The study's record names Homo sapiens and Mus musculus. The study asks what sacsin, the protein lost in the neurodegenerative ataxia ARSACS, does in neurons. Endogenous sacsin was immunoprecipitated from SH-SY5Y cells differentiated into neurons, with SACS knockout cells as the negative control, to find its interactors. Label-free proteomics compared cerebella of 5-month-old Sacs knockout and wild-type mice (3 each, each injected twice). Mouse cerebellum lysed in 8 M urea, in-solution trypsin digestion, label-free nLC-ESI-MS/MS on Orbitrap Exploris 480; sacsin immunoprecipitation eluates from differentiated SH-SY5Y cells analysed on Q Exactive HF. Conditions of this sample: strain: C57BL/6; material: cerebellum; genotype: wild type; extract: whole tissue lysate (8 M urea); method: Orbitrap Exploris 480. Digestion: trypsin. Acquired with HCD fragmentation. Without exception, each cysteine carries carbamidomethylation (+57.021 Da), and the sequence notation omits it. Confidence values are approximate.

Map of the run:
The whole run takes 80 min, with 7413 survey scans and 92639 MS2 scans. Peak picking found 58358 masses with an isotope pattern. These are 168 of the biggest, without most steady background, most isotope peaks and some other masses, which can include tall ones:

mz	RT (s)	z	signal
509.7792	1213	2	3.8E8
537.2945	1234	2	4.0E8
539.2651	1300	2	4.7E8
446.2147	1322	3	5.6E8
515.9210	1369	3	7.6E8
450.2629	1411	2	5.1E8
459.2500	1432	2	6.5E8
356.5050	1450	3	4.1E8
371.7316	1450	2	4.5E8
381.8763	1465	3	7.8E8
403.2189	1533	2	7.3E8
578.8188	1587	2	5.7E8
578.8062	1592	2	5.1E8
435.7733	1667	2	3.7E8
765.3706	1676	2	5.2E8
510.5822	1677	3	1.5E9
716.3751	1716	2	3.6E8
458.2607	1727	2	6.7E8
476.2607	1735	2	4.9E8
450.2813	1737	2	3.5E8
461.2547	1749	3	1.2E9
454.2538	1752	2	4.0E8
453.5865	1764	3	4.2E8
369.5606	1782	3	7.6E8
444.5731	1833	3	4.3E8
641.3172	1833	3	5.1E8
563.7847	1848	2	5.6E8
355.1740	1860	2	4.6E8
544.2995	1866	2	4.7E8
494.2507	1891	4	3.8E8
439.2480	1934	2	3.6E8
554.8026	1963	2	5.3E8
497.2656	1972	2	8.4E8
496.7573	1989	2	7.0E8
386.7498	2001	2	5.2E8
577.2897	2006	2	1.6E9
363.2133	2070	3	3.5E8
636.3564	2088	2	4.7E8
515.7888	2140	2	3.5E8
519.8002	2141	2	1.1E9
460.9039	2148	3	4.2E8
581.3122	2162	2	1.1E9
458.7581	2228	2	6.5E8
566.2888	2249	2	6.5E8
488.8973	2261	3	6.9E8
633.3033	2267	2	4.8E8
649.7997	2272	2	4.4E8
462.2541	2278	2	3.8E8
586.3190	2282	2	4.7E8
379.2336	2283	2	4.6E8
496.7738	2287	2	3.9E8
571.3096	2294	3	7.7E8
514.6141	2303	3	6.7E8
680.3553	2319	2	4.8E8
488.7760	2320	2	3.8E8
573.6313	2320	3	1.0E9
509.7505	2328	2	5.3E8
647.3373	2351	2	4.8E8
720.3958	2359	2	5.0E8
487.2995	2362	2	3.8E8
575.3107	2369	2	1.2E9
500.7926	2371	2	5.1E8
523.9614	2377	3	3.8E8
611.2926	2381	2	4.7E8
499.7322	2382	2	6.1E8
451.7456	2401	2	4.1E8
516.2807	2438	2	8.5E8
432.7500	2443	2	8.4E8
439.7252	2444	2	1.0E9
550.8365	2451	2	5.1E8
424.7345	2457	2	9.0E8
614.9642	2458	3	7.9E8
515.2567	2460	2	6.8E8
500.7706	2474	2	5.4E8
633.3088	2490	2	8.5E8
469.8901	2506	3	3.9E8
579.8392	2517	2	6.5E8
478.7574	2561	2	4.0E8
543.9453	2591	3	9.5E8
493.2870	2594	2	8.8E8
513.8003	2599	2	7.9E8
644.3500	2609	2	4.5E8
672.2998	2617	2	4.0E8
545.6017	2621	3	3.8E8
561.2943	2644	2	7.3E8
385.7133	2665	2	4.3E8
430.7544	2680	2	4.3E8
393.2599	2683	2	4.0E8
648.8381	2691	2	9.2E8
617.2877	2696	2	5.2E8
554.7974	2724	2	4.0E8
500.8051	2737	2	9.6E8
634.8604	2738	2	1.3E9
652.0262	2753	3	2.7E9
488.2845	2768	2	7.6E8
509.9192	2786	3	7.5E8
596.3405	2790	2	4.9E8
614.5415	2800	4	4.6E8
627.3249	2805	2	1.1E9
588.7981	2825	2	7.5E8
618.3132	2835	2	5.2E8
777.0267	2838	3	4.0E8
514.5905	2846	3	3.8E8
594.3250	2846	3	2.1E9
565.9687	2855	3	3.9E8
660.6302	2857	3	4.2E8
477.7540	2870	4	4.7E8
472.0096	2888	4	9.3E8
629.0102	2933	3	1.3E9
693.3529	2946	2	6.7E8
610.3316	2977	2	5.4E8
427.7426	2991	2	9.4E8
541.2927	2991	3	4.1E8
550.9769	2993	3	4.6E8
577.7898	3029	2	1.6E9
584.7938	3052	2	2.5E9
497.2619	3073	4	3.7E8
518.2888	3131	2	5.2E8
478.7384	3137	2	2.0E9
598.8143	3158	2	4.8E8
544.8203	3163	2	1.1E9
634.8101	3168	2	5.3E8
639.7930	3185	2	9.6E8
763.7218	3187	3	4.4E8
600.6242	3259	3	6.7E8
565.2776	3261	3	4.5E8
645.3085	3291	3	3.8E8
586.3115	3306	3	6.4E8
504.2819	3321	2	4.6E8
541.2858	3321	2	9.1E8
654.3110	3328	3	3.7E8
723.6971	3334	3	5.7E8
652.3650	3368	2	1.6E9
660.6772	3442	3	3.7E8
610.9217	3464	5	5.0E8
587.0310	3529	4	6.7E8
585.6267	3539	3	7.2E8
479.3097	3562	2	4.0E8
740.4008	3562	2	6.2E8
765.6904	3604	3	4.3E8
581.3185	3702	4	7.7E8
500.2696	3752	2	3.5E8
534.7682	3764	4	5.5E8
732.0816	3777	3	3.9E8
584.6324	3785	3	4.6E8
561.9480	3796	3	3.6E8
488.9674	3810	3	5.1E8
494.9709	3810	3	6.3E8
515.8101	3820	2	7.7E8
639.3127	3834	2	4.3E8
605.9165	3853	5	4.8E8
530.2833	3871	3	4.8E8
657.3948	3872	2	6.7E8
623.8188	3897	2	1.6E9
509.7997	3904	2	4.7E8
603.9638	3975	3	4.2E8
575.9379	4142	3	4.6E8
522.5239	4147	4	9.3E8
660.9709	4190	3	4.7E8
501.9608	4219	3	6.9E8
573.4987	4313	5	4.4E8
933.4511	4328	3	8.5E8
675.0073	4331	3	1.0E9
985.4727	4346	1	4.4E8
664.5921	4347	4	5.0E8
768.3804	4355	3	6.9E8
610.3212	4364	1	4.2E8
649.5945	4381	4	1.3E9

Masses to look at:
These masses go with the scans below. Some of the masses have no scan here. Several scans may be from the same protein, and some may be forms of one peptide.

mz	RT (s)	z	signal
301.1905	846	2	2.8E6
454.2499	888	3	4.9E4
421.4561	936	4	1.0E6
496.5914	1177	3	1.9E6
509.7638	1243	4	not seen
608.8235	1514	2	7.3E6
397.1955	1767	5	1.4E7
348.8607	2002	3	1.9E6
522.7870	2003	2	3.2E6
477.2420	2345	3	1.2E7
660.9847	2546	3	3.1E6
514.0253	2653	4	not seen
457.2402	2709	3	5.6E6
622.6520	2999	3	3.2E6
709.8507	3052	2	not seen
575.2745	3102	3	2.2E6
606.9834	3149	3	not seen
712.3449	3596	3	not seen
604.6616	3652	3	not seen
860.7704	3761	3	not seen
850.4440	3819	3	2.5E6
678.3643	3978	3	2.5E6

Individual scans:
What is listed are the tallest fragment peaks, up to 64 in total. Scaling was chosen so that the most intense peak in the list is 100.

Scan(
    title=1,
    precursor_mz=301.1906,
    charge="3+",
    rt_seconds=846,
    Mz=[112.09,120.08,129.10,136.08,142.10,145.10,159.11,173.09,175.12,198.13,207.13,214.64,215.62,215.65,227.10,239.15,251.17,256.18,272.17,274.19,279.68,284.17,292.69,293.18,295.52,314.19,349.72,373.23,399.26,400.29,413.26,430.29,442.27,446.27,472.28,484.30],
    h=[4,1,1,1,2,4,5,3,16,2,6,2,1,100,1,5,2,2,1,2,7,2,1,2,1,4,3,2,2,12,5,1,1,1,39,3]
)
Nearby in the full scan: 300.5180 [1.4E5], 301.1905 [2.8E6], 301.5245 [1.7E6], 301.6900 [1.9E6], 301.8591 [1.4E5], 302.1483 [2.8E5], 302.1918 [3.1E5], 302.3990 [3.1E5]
Likeliest peptide: not identified

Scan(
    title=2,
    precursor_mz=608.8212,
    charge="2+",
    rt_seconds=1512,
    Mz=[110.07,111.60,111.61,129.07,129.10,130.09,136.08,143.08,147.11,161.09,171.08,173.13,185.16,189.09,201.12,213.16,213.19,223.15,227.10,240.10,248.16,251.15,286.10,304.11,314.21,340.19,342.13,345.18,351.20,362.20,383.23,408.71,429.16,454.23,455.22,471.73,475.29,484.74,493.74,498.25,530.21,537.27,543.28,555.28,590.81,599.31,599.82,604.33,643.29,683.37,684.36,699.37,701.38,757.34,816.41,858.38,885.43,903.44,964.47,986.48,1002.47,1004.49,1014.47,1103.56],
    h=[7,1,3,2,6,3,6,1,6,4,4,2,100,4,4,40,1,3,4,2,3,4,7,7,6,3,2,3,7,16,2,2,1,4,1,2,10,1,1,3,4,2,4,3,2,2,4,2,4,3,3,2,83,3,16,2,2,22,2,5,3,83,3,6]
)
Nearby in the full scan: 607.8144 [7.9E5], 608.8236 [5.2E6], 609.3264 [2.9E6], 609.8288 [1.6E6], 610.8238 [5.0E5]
Likeliest peptide: LVTSDPEINTK - 0.99
From: Nuclear migration protein nudC (Nudc, O35685)
What each peak is:
- y1, 147.11
- y2, 248.16
- y3, 362.20
- y4, 475.29
- y5, 604.33
- y6, 701.38
- y6++, 351.20
- y7, 816.41
- y7++, 408.71
- y8, 903.44
- y9, 1004.49
- y10, 1103.56
- b2, 213.16
- b3, 314.21
- y1-H2O, 129.10
- y1-NH3, 130.09
- y3-NH3, 345.18
- y6-H2O, 683.37
- y6-NH3, 684.36
- y8-H2O, 885.43
- y9-H2O, 986.48
- y9-H2O++, 493.74
- y10-H2O++, 543.28
- b4-H2O, 383.23
- b5-H2O, 498.25
- a2, 185.16
- precursor-H2O++, 599.82
- internal-TS-CO, 161.09
- internal-TS-H2O, 171.08
- internal-VT-CO, 173.13
- internal-TS, 189.09
- internal-VT, 201.12
- internal-PE, 227.10
- internal-TSD-H2O, 286.10
- internal-TSD, 304.11
- internal-PEI, 340.19
- internal-DPE, 342.13
- internal-PEIN, 454.23
- internal-PEINT, 555.28

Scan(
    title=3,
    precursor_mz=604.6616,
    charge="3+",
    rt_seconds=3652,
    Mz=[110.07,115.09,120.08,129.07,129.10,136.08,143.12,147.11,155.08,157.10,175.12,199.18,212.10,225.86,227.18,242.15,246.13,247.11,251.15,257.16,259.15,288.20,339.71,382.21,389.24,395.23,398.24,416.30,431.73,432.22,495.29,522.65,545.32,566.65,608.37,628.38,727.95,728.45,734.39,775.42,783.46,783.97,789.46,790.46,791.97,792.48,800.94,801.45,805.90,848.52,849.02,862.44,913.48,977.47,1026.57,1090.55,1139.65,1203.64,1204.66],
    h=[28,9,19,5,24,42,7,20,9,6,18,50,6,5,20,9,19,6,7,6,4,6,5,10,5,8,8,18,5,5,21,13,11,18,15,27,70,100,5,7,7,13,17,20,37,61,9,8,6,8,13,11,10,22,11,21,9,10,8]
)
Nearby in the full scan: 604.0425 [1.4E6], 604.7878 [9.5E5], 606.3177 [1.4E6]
Likeliest peptide: GGPGGGLIIIDSM[Oxidation]PDIRK - 0.99
From: Protein unc-13 homolog A (Unc13a, Q4KUS2)
What each peak is:
- y1, 147.11
- y3, 416.30
- y5, 628.38
- y6, 775.42
- y7, 862.44
- y7++, 431.73
- y8, 977.47
- y9, 1090.55
- y10, 1203.64
- y15++, 800.94
- y16+++, 566.65
- b3, 212.10
- y1-H2O, 129.10
- y4-H2O++, 257.16
- y8-CH4SO, 913.48

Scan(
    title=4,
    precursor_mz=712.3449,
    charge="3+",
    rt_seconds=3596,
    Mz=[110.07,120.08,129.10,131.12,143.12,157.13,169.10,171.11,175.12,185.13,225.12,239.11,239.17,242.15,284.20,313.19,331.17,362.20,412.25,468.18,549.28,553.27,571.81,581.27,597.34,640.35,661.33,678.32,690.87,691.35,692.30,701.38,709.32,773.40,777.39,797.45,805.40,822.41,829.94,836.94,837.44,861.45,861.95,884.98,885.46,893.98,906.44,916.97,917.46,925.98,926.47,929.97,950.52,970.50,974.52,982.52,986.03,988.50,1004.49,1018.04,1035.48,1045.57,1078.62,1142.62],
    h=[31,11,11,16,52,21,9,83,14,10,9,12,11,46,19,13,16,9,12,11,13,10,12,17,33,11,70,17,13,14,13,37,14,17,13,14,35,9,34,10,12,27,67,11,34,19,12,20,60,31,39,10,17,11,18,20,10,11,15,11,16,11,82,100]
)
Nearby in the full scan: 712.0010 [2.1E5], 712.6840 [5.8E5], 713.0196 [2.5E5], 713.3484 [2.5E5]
Against scan 2, the neutral mass is about 918.39 Da heavier. Recurring here: that scan's y3, y6 and y9.
Likeliest peptide: M[Oxidation]EWWNRLVTSDPEINTK - 0.90
From: Nuclear migration protein nudC (Nudc, O35685)
What each peak is:
- y3, 362.20
- y6, 701.38
- y9, 1004.49
- y14++, 836.94
- y15++, 929.97
- y1-H2O, 129.10
- b11-NH3++, 709.32
- y14++ isotope, 837.44

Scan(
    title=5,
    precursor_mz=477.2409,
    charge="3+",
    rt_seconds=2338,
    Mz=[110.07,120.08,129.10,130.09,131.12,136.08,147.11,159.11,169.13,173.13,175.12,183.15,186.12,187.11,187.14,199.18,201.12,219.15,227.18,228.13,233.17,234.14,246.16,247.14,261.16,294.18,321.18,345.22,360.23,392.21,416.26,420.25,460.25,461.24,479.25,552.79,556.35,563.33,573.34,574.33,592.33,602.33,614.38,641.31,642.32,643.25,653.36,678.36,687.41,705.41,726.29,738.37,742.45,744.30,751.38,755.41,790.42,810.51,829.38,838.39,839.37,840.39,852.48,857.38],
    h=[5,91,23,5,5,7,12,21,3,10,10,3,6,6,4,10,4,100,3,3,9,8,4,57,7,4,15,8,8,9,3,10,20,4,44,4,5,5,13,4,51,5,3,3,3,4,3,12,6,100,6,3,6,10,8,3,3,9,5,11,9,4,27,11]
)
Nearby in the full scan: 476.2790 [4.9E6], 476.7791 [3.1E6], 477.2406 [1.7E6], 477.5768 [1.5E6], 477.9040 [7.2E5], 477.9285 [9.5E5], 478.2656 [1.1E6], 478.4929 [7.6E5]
Likeliest peptide: EMDRET[Dehydrated]LIDVAR - 0.15; alternatively EMD[Dehydrated]RETLIDVAR - 0.10; alternatively E[Dehydrated]MDRETLIDVAR - 0.10; alternatively EMDRE[Dehydrated]TLIDVAR - 0.05
From: T-complex protein 1 subunit zeta (Cct6a, P80317), if the peptide is right
What each peak is (first sequence):
- y1, 175.12
- y2, 246.16
- y3, 345.22
- y4, 460.25
- y5, 573.34
- b6, 744.30
- b7, 857.38
- y11-NH3++, 642.32
- b5-H2O, 643.25
- b6-H2O, 726.29
- b7-H2O, 839.37
- a7, 829.38

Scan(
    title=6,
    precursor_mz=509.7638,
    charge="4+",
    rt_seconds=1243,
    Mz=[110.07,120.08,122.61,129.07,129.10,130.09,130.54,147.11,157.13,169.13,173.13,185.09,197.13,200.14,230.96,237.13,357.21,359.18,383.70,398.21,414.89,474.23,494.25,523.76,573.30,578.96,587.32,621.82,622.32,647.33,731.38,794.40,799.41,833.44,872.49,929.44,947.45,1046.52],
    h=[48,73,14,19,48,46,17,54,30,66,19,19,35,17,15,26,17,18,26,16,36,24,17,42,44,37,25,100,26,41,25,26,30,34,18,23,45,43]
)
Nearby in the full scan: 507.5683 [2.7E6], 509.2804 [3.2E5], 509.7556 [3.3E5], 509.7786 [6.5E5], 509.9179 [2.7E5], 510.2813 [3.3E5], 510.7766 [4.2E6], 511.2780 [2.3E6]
Likeliest peptide: TTVHHAFPVVTENRGNEK - 0.99
From: H(+)/Cl(-) exchange transporter 6 (Clcn6, O35454)
What each peak is:
- y1, 147.11
- y6++, 359.18
- y8, 947.45
- y8++, 474.23
- y9, 1046.52
- y9++, 523.76
- y10++, 573.30
- y11++, 621.82
- y11+++, 414.89
- y14++, 799.41
- y15+++, 578.96
- b6, 647.33
- b7, 794.40
- y1-H2O, 129.10
- y1-NH3, 130.09
- y8-H2O, 929.44
- b2-H2O, 185.09
- internal-PV-CO, 169.13
- internal-PV, 197.13
- internal-VH, 237.13
- immonium H, 110.07
- immonium F, 120.08

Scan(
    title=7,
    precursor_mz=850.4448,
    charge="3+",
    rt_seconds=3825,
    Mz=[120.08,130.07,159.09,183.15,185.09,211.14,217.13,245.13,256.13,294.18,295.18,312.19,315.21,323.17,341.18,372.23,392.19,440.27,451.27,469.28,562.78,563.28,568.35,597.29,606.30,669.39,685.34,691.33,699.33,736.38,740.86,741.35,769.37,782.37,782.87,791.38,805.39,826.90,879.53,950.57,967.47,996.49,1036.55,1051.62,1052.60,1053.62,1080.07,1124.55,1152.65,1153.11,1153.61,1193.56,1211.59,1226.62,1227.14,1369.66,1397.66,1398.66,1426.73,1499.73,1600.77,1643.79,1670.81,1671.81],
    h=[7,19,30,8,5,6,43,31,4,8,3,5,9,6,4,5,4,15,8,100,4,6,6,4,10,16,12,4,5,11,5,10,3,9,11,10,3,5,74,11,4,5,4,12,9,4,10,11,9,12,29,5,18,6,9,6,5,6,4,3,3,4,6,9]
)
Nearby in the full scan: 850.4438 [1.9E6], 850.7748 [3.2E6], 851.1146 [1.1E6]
Likeliest peptide: PFFSTRPYQSWTTAPITVPGPAK - 0.99
From: 480-kDa ankyrinG (Ank3, W6PPR4)
What each peak is:
- y3, 315.21
- y4, 372.23
- y5, 469.28
- y6, 568.35
- y7, 669.39
- y9, 879.53
- y9++, 440.27
- y10, 950.57
- y11, 1051.62
- y12, 1152.65
- y21++, 1153.11
- y22++, 1226.62
- b2, 245.13
- b3, 392.19
- b6, 736.38
- b8, 996.49
- b9, 1124.55
- b9++, 562.78
- b10, 1211.59
- b10++, 606.30
- b11, 1397.66
- b11++, 699.33
- b14, 1670.81
- b10-H2O, 1193.56
- b10-H2O++, 597.29
- b12-H2O++, 740.86
- b12-NH3++, 741.35
- b13-H2O++, 791.38
- b14-H2O++, 826.90
- a2, 217.13
- internal-PI-CO, 183.15
- internal-PI, 211.14
- internal-PIT-H2O, 294.18
- internal-PIT, 312.19
- internal-PGPA, 323.17
- immonium F, 120.08
- immonium W, 159.09
- b9++ isotope, 563.28
- y21++ isotope, 1153.61
- b11 isotope, 1398.66
- b14 isotope, 1671.81

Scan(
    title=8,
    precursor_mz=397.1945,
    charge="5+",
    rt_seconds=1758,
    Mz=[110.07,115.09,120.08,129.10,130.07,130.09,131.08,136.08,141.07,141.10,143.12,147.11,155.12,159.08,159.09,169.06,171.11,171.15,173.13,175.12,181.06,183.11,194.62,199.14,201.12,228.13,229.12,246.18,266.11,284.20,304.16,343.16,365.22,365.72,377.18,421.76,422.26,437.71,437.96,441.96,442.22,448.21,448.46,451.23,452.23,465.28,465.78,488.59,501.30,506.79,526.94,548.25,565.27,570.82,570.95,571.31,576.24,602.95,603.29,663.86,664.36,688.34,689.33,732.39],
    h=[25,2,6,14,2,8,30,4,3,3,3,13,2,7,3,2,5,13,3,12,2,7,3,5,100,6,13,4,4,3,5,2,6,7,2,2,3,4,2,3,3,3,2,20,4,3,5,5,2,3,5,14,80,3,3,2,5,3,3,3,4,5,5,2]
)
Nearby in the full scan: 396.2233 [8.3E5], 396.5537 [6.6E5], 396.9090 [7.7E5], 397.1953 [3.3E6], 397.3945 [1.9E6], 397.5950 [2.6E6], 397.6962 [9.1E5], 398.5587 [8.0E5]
Likeliest peptide: SANMDHWQQRFPTHVK - 0.99
From: Methionine adenosyltransferase 2 subunit beta (Mat2b, Q99LB6)
What each peak is:
- y1, 147.11
- y2, 246.18
- y8++, 506.79
- y9++, 570.82
- y10++, 663.86
- y11++, 732.39
- y11+++, 488.59
- y12+++, 526.94
- b2, 159.08
- y1-H2O, 129.10
- y1-NH3, 130.09
- b2-H2O, 141.07
- a2, 131.08
- immonium H, 110.07
- immonium F, 120.08
- immonium W, 159.09
- y10++ isotope, 664.36

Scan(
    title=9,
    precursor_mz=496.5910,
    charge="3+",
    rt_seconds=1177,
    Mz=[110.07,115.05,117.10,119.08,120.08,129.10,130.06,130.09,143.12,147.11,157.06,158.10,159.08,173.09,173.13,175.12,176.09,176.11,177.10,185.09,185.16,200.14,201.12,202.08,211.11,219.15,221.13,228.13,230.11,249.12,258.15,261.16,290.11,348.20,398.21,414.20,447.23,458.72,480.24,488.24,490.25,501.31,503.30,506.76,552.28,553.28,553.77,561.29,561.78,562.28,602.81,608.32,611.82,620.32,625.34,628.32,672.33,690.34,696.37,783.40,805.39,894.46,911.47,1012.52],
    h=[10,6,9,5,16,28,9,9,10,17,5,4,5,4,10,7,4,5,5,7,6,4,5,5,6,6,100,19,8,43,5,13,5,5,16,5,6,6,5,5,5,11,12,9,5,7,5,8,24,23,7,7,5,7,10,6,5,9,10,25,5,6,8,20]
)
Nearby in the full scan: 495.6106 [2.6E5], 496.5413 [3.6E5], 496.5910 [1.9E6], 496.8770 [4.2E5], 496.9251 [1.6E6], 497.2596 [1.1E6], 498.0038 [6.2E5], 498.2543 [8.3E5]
Likeliest peptide: TFVQTQSAQVHGGK - 0.99
From: a variant or close relative of Protein unc-13 homolog A (Unc13a, Q4KUS2)
What each peak is:
- y1, 147.11
- y3, 261.16
- y4, 398.21
- y6, 625.34
- y7, 696.37
- y8, 783.40
- y9, 911.47
- y10, 1012.52
- y10++, 506.76
- y12++, 620.32
- b2, 249.12
- b3, 348.20
- y1-H2O, 129.10
- y1-NH3, 130.09
- y6-NH3, 608.32
- y9-NH3, 894.46
- y9-H2O++, 447.23
- y11-H2O++, 561.78
- y11-NH3++, 562.28
- y12-NH3++, 611.82
- a2, 221.13
- internal-GG, 115.05
- internal-SA, 159.08
- internal-VQ-CO, 200.14
- internal-VQ, 228.13
- internal-QT, 230.11
- immonium H, 110.07
- immonium F, 120.08

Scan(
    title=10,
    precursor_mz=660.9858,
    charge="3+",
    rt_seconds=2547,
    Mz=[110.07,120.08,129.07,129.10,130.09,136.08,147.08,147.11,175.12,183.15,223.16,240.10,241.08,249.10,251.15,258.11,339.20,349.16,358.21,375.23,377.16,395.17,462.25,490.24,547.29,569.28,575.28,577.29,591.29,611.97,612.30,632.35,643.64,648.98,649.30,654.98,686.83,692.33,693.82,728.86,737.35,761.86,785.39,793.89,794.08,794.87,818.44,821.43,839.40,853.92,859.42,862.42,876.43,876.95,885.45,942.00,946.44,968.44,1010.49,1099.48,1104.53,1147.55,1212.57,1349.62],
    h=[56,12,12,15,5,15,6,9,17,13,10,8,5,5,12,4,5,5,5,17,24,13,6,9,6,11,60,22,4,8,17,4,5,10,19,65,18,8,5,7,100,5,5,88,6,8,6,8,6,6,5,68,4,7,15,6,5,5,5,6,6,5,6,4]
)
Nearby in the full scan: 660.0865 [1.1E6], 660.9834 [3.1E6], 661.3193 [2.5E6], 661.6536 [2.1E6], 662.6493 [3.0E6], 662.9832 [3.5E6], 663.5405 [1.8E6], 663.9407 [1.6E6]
Likeliest peptide: EQHLTFTREFDSDSLR - 0.99
From: 480-kDa ankyrinG (Ank3, W6PPR4)
What each peak is:
- y1, 175.12
- y3, 375.23
- y5, 577.29
- y6, 692.33
- y7, 839.40
- y8, 968.44
- y11++, 686.83
- y12++, 737.35
- y13++, 793.89
- y14++, 862.42
- y14+++, 575.28
- b2, 258.11
- b3, 395.17
- y3-NH3, 358.21
- y13-NH3++, 785.39
- y14-NH3++, 853.92
- b2-H2O, 240.10
- b2-NH3, 241.08
- b3-H2O, 377.16
- b4-H2O, 490.24
- b5-H2O, 591.29
- b11-H2O++, 693.82
- precursor-H2O+++, 654.98
- internal-HL-CO, 223.16
- internal-HL, 251.15
- immonium H, 110.07
- immonium F, 120.08

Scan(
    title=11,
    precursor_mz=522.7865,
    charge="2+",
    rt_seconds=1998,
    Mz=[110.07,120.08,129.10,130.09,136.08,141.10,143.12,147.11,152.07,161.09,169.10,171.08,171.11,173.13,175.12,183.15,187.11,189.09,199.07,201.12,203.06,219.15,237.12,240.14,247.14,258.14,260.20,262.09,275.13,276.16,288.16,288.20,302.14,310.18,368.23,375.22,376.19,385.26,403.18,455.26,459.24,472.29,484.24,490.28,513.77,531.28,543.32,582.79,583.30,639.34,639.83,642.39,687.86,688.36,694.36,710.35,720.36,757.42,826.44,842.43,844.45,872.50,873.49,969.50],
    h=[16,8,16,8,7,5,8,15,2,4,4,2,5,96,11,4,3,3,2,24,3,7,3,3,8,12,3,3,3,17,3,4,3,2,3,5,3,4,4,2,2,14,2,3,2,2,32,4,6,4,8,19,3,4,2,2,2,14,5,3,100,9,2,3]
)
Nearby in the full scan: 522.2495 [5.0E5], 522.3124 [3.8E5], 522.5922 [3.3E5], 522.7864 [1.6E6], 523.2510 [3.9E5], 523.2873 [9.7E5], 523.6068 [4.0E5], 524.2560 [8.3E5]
Likeliest peptide: SISDVASPIR - 0.99
From: 480-kDa ankyrinG (Ank3, W6PPR4)
What each peak is:
- y1, 175.12
- y2, 288.20
- y3, 385.26
- y4, 472.29
- y5, 543.32
- y6, 642.39
- y7, 757.42
- y8, 844.45
- b2, 201.12
- b3, 288.16
- b4, 403.18
- y3-NH3, 368.23
- y4-NH3, 455.26
- y8-H2O, 826.44
- b5-H2O, 484.24
- a2, 173.13
- internal-VA-CO, 143.12
- internal-VA, 171.11
- internal-SD, 203.06
- internal-VAS-H2O, 240.14
- internal-VAS, 258.14
- internal-SDV, 302.14

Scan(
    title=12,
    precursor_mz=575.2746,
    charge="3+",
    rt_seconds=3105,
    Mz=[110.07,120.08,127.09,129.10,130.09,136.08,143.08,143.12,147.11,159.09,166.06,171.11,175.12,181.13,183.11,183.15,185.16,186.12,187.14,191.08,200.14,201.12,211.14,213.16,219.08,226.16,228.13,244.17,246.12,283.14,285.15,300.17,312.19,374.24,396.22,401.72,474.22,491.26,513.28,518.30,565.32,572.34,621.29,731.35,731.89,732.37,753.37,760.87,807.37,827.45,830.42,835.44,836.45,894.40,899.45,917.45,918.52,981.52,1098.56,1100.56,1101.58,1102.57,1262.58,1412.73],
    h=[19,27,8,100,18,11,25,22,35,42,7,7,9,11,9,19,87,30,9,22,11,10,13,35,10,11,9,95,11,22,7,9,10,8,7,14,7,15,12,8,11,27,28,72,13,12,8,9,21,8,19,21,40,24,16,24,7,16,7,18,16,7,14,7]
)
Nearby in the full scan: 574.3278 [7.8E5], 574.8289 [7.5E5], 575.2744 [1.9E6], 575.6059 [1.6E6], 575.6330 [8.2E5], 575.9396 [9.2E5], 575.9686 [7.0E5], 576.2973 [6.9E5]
Likeliest peptide: SMLRQDVSWFDDPK - 0.99
From: ATP-dependent translocase ABCB1 (Abcb1a, P21447) (or a close relative)
What each peak is:
- y1, 147.11
- y2, 244.17
- y4, 474.22
- y5, 621.29
- y6, 807.37
- y7, 894.40
- y12++, 753.37
- b2, 219.08
- b6, 731.35
- b7, 830.42
- b8, 917.45
- y1-H2O, 129.10
- y1-NH3, 130.09
- y2-H2O, 226.16
- b8-H2O, 899.45
- a2, 191.08
- internal-LRQD, 513.28
- immonium F, 120.08
- immonium W, 159.09

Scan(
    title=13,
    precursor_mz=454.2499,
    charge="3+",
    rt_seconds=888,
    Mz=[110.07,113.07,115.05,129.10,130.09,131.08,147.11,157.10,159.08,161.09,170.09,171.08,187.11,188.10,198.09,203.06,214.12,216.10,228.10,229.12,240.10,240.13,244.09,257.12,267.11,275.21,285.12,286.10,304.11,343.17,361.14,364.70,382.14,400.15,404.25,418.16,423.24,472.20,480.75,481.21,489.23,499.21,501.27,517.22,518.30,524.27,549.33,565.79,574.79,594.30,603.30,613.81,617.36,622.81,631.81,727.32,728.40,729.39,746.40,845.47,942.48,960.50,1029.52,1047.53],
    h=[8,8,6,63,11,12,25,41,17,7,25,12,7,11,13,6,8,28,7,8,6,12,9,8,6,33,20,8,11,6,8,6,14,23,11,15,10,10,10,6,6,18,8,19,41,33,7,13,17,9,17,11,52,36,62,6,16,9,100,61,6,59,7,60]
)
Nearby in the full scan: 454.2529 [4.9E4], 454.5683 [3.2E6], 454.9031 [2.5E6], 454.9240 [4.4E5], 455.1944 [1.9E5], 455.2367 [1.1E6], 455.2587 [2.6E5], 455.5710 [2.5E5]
Compared with scan 2, this peptide measures about 144.10 Da heavier. The peaks in common include scan 2's y1. Moved by the same mass, divided by the ion's charge: that scan's y6 to 845.47 (y7 here), y6++ to 423.24 (y7++ here), y7 to 960.50 (y8 here), y7++ to 480.75 (y8++ here), y8 to 1047.53 (y9 here).
Likeliest peptide: LVTSDP[Oxidation]EINTKK - 0.70
From: Nuclear migration protein nudC (Nudc, O35685), if the peptide is right
What each peak is:
- y1, 147.11
- y2, 275.21
- y7, 845.47
- y7++, 423.24
- y8, 960.50
- y8++, 480.75
- y9, 1047.53
- y9++, 524.27
- y10++, 574.79
- y1-H2O, 129.10
- y1-NH3, 130.09
- y9-H2O, 1029.52
- y10-H2O++, 565.79
- internal-TSD, 304.11

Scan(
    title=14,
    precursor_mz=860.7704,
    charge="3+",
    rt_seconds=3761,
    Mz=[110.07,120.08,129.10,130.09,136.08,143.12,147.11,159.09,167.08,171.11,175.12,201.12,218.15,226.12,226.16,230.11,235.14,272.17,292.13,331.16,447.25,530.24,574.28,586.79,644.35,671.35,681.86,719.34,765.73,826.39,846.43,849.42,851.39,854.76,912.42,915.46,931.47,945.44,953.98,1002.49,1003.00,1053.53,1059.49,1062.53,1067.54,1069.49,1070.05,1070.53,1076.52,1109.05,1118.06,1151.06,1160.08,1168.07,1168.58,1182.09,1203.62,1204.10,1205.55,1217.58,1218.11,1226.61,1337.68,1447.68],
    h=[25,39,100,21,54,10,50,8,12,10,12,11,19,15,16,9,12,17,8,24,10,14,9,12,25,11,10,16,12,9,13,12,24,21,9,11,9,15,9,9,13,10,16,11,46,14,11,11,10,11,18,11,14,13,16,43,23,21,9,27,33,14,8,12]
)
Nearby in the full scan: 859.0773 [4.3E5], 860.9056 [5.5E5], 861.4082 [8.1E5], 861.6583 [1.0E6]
Likeliest peptide: GIDRYNPENLATLERYVETQAK - 0.99
From: Eukaryotic translation initiation factor 3 subunit K (Eif3k, Q9DBZ5)
What each peak is:
- y1, 147.11
- y2, 218.15
- y4, 447.25
- y16++, 931.47
- y18++, 1070.05
- y19+++, 765.73
- b2, 171.11
- b6, 719.34
- b8, 945.44
- b9, 1059.49
- b9++, 530.24
- b10++, 586.79
- b17++, 1003.00
- b18++, 1067.54
- b19++, 1118.06
- b20++, 1182.09
- b21++, 1217.58
- y1-H2O, 129.10
- y1-NH3, 130.09
- y2-NH3, 201.12
- b19-H2O++, 1109.05
- a2, 143.12
- precursor-H2O+++, 854.76
- immonium Y, 136.08

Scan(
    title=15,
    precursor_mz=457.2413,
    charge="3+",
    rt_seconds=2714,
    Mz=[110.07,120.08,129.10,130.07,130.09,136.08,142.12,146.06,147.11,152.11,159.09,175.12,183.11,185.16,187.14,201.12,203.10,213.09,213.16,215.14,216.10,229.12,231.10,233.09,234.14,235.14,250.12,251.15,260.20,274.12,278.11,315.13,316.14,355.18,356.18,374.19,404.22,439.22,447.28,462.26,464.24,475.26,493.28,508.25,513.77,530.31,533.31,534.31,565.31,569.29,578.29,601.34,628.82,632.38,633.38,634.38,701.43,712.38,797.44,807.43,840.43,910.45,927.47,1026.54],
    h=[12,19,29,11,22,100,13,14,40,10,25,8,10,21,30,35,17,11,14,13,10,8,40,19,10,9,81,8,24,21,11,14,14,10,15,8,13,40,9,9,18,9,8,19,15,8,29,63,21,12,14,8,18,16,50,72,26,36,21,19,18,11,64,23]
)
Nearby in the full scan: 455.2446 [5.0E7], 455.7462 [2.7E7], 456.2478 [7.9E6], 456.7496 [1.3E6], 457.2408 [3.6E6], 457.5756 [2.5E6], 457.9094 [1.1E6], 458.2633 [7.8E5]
Likeliest peptide: LTEVSQFFRDK - 0.99
From: 480-kDa ankyrinG (Ank3, W6PPR4)
What each peak is:
- y1, 147.11
- y4, 565.31
- y5, 712.38
- y6, 840.43
- y7, 927.47
- y7++, 464.24
- y8, 1026.54
- y8++, 513.77
- y9++, 578.29
- y10++, 628.82
- b2, 215.14
- y1-H2O, 129.10
- y1-NH3, 130.09
- y7-NH3, 910.45
- y9-H2O++, 569.29
- a2, 187.14
- immonium F, 120.08

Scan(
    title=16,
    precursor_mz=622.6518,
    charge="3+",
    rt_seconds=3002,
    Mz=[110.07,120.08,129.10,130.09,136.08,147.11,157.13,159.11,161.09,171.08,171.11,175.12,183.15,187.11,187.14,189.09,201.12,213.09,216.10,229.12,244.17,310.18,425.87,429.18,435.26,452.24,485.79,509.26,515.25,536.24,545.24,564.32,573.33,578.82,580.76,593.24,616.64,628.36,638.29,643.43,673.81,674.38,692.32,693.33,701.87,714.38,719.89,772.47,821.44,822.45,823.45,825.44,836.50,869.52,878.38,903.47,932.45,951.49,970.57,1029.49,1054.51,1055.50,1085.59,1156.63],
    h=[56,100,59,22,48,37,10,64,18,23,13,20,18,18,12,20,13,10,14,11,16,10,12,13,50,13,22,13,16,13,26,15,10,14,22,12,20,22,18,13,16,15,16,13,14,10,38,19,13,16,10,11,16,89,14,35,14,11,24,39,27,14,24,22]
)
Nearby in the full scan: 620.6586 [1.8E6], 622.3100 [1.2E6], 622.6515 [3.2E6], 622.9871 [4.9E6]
Likeliest peptide: QSFTM[Oxidation]VADTPENLRLK - 0.99
From: LIM and SH3 domain protein 1 (Lasp1, Q61792)
What each peak is:
- y1, 147.11
- y5, 643.43
- y6, 772.47
- y7, 869.52
- y7++, 435.26
- y8, 970.57
- y8++, 485.79
- y9, 1085.59
- y10, 1156.63
- y10++, 578.82
- y11++, 628.36
- y12++, 701.87
- b2, 216.10
- y1-H2O, 129.10
- y1-NH3, 130.09
- b5-H2O, 593.24
- b6-H2O, 692.32
- b8-H2O, 878.38
- precursor-H2O+++, 616.64
- immonium F, 120.08

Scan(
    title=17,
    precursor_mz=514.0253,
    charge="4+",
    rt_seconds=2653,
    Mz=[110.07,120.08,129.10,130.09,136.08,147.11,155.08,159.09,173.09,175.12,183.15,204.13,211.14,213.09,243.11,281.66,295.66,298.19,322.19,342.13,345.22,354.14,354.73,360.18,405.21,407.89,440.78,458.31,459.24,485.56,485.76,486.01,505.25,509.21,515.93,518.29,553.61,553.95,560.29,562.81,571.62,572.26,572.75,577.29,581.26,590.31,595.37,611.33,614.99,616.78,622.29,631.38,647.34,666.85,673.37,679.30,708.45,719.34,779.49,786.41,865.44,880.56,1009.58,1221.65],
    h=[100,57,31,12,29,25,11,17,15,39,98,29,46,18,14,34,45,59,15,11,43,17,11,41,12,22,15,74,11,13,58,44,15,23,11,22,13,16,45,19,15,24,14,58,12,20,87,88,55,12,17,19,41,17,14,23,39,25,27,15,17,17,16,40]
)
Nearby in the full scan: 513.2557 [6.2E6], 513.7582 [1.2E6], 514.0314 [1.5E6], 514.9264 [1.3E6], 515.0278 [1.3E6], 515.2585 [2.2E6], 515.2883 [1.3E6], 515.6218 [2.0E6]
Likeliest peptide: IPLANGHEPDETALHLAVR - 0.99
From: Arf-GAP with SH3 domain, ANK repeat and PH domain-containing protein 2 (Asap2, Q7SIG6)
What each peak is:
- y1, 175.12
- y3, 345.22
- y4, 458.31
- y5, 595.37
- y5++, 298.19
- y6, 708.45
- y6++, 354.73
- y7, 779.49
- y8++, 440.78
- y9, 1009.58
- y10++, 562.81
- y11, 1221.65
- y11++, 611.33
- y11+++, 407.89
- y15+++, 553.61
- y16++, 865.44
- y16+++, 577.29
- y17+++, 614.99
- y18+++, 647.34
- y18++++, 485.76
- b2, 211.14
- y12-H2O++, 666.85
- a2, 183.15
- internal-TA-H2O, 155.08
- internal-TA, 173.09
- internal-PD, 213.09
- internal-ANG, 243.11
- internal-ALH, 322.19
- internal-EPD, 342.13
- internal-PLANGH, 590.31
- immonium H, 110.07
- y18++++ isotope, 486.01
- y15+++ isotope, 553.95

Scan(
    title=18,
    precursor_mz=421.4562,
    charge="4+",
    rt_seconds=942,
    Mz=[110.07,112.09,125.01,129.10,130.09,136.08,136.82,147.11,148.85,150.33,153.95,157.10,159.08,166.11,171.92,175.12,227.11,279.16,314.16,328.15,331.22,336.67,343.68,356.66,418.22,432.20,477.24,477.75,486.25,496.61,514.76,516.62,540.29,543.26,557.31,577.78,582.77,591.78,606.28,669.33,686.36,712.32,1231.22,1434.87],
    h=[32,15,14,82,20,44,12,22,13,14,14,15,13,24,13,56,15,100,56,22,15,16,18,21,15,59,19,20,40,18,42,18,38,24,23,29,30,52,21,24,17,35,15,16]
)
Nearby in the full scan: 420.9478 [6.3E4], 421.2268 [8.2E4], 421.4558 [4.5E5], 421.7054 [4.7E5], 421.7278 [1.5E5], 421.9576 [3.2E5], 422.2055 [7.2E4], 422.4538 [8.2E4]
Likeliest peptide: SRMGPS[Dehydrated]GGEGVEPERR - 0.90
From: LIM and SH3 domain protein 1 (Lasp1, Q61792)
What each peak is:
- y1, 175.12
- y2, 331.22
- y2++, 166.11
- y4, 557.31
- y4++, 279.16
- y5, 686.36
- y5++, 343.68
- y8++, 486.25
- y9++, 514.76
- y10++, 543.26
- y11++, 577.78
- b4, 432.20
- b7++, 328.15
- b8, 712.32
- b8++, 356.66
- y4-NH3, 540.29
- y5-NH3, 669.33
- y8-H2O++, 477.24
- b2-NH3, 227.11
- internal-GV-CO, 129.10
- internal-GV, 157.10
- immonium R-NH3, 112.09

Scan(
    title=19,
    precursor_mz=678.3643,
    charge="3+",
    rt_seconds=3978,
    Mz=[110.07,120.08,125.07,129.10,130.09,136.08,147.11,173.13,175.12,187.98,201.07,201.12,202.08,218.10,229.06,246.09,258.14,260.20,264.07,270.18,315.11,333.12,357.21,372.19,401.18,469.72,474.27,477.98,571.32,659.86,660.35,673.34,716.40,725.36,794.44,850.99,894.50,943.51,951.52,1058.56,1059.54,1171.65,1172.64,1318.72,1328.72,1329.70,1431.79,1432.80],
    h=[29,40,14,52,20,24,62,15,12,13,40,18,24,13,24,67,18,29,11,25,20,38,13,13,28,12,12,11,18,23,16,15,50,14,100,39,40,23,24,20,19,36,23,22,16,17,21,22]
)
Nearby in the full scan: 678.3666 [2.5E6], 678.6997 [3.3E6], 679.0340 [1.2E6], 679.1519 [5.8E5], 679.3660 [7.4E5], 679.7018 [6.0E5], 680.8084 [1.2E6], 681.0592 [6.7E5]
Likeliest peptide: MNSLGVLFLDENRNAVLK - 0.99
From: Growth/differentiation factor 10 (Gdf10, P97737)
What each peak is:
- y1, 147.11
- y2, 260.20
- y9, 1058.56
- y10, 1171.65
- y11, 1318.72
- y11++, 659.86
- y12, 1431.79
- y12++, 716.40
- y14++, 794.44
- y15++, 850.99
- y16++, 894.50
- y17++, 951.52
- b2, 246.09
- b3, 333.12
- y1-H2O, 129.10
- y1-NH3, 130.09
- b2-NH3, 229.06
- b3-H2O, 315.11
- a2, 218.10
- internal-SL-CO, 173.13
- internal-SL, 201.12
- internal-NS, 202.08
- internal-SLG, 258.14
- internal-LGV, 270.18
- internal-SLGV, 357.21
- internal-NSLG, 372.19
- immonium F, 120.08
- y12 isotope, 1432.80

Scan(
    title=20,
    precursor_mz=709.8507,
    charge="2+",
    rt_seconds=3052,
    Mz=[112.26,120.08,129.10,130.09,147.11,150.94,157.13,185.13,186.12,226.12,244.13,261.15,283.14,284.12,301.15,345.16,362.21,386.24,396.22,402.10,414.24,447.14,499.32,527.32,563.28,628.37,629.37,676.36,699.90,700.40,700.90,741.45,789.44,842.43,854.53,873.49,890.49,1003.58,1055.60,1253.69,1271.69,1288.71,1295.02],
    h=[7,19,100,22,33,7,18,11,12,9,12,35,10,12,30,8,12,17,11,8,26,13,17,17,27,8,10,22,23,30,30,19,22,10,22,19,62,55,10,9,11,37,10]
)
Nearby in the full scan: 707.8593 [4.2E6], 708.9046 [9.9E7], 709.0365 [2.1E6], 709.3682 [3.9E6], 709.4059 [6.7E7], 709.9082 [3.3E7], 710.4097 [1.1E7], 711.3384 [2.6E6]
Likeliest peptide: no peptide assigned
Several fragments fit a peptide of similar m/z: KGDILTLLNSTNK, charge 2, m/z 708.90; its peaks: y1 147.11, b2 186.12, y2 261.15, b3 301.15, y3 362.21, b4 414.24, b5 527.32, y5 563.28, y6 676.36, b7 741.45, y7 789.44, y8 890.49, y9 1003.58, y12 1288.71

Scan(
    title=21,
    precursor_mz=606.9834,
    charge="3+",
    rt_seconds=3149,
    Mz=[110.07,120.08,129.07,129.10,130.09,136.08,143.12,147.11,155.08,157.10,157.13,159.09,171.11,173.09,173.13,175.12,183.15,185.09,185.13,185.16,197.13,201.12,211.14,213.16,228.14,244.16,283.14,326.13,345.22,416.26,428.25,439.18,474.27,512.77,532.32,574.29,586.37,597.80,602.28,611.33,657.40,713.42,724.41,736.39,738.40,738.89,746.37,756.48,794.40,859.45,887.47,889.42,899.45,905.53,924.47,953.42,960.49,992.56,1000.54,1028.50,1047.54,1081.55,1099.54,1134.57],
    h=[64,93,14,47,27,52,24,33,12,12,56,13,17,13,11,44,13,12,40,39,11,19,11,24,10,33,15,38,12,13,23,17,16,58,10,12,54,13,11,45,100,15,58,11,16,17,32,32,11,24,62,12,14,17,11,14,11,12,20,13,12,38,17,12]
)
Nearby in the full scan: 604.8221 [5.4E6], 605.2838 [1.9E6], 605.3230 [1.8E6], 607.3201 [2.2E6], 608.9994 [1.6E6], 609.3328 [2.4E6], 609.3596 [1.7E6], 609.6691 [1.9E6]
Likeliest peptide: AGITSALASSTLNNEELK - 0.90
From: Protein unc-13 homolog A (Unc13a, Q4KUS2)
What each peak is:
- y1, 147.11
- y6, 746.37
- y9, 1047.54
- y10, 1134.57
- y14++, 738.89
- b2, 129.07
- b10, 859.45
- b11, 960.49
- y1-H2O, 129.10
- y1-NH3, 130.09

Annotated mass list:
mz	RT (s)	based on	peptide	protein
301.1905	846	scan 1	not assigned	-
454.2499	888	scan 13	LVTSDP[Oxidation]EINTKK (uncertain)	Nudc, if the peptide is right
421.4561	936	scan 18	SRMGPS[Dehydrated]GGEGVEPERR	Lasp1
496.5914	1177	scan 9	TFVQTQSAQVHGGK	a variant or close relative of Unc13a
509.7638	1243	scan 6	TTVHHAFPVVTENRGNEK	Clcn6
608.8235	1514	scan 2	LVTSDPEINTK	Nudc
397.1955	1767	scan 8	SANMDHWQQRFPTHVK	Mat2b
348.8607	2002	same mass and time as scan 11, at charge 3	SISDVASPIR	Ank3
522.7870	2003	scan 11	SISDVASPIR	Ank3
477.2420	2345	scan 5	EMDRET[Dehydrated]LIDVAR (only a guess)	Cct6a, if the peptide is right
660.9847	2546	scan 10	EQHLTFTREFDSDSLR	Ank3
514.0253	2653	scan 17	IPLANGHEPDETALHLAVR	Asap2
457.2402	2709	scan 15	LTEVSQFFRDK	Ank3
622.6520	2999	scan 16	QSFTM[Oxidation]VADTPENLRLK	Lasp1
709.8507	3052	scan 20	not assigned	-
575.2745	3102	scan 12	SMLRQDVSWFDDPK	Abcb1a (or a close relative)
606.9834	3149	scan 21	AGITSALASSTLNNEELK	Unc13a
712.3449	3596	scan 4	M[Oxidation]EWWNRLVTSDPEINTK	Nudc
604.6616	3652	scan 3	GGPGGGLIIIDSM[Oxidation]PDIRK	Unc13a
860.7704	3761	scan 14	GIDRYNPENLATLERYVETQAK	Eif3k
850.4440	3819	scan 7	PFFSTRPYQSWTTAPITVPGPAK	Ank3
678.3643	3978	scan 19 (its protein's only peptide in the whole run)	MNSLGVLFLDENRNAVLK	Gdf10 (rests on one peptide)

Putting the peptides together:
- Scans 2 and 4: 2 peptides of Nuclear migration protein nudC (Nudc, O35685). These scans cover residues 252-268 of its 332 residues. Scan 13 may belong here too.
- Scans 3, 9 and 21: 3 peptides of Protein unc-13 homolog A (Unc13a, Q4KUS2) or of its close relatives.
- Scans 7, 10, 11 and 15: 4 peptides of 480-kDa ankyrinG (Ank3, W6PPR4). These scans cover residues 946-961, 1497-1519, 1562-1571 and 2578-2588 of its 4332 residues.
- Scans 16 and 18: 2 peptides of LIM and SH3 domain protein 1 (Lasp1, Q61792). These scans cover residues 60-75 and 129-144 of its 263 residues.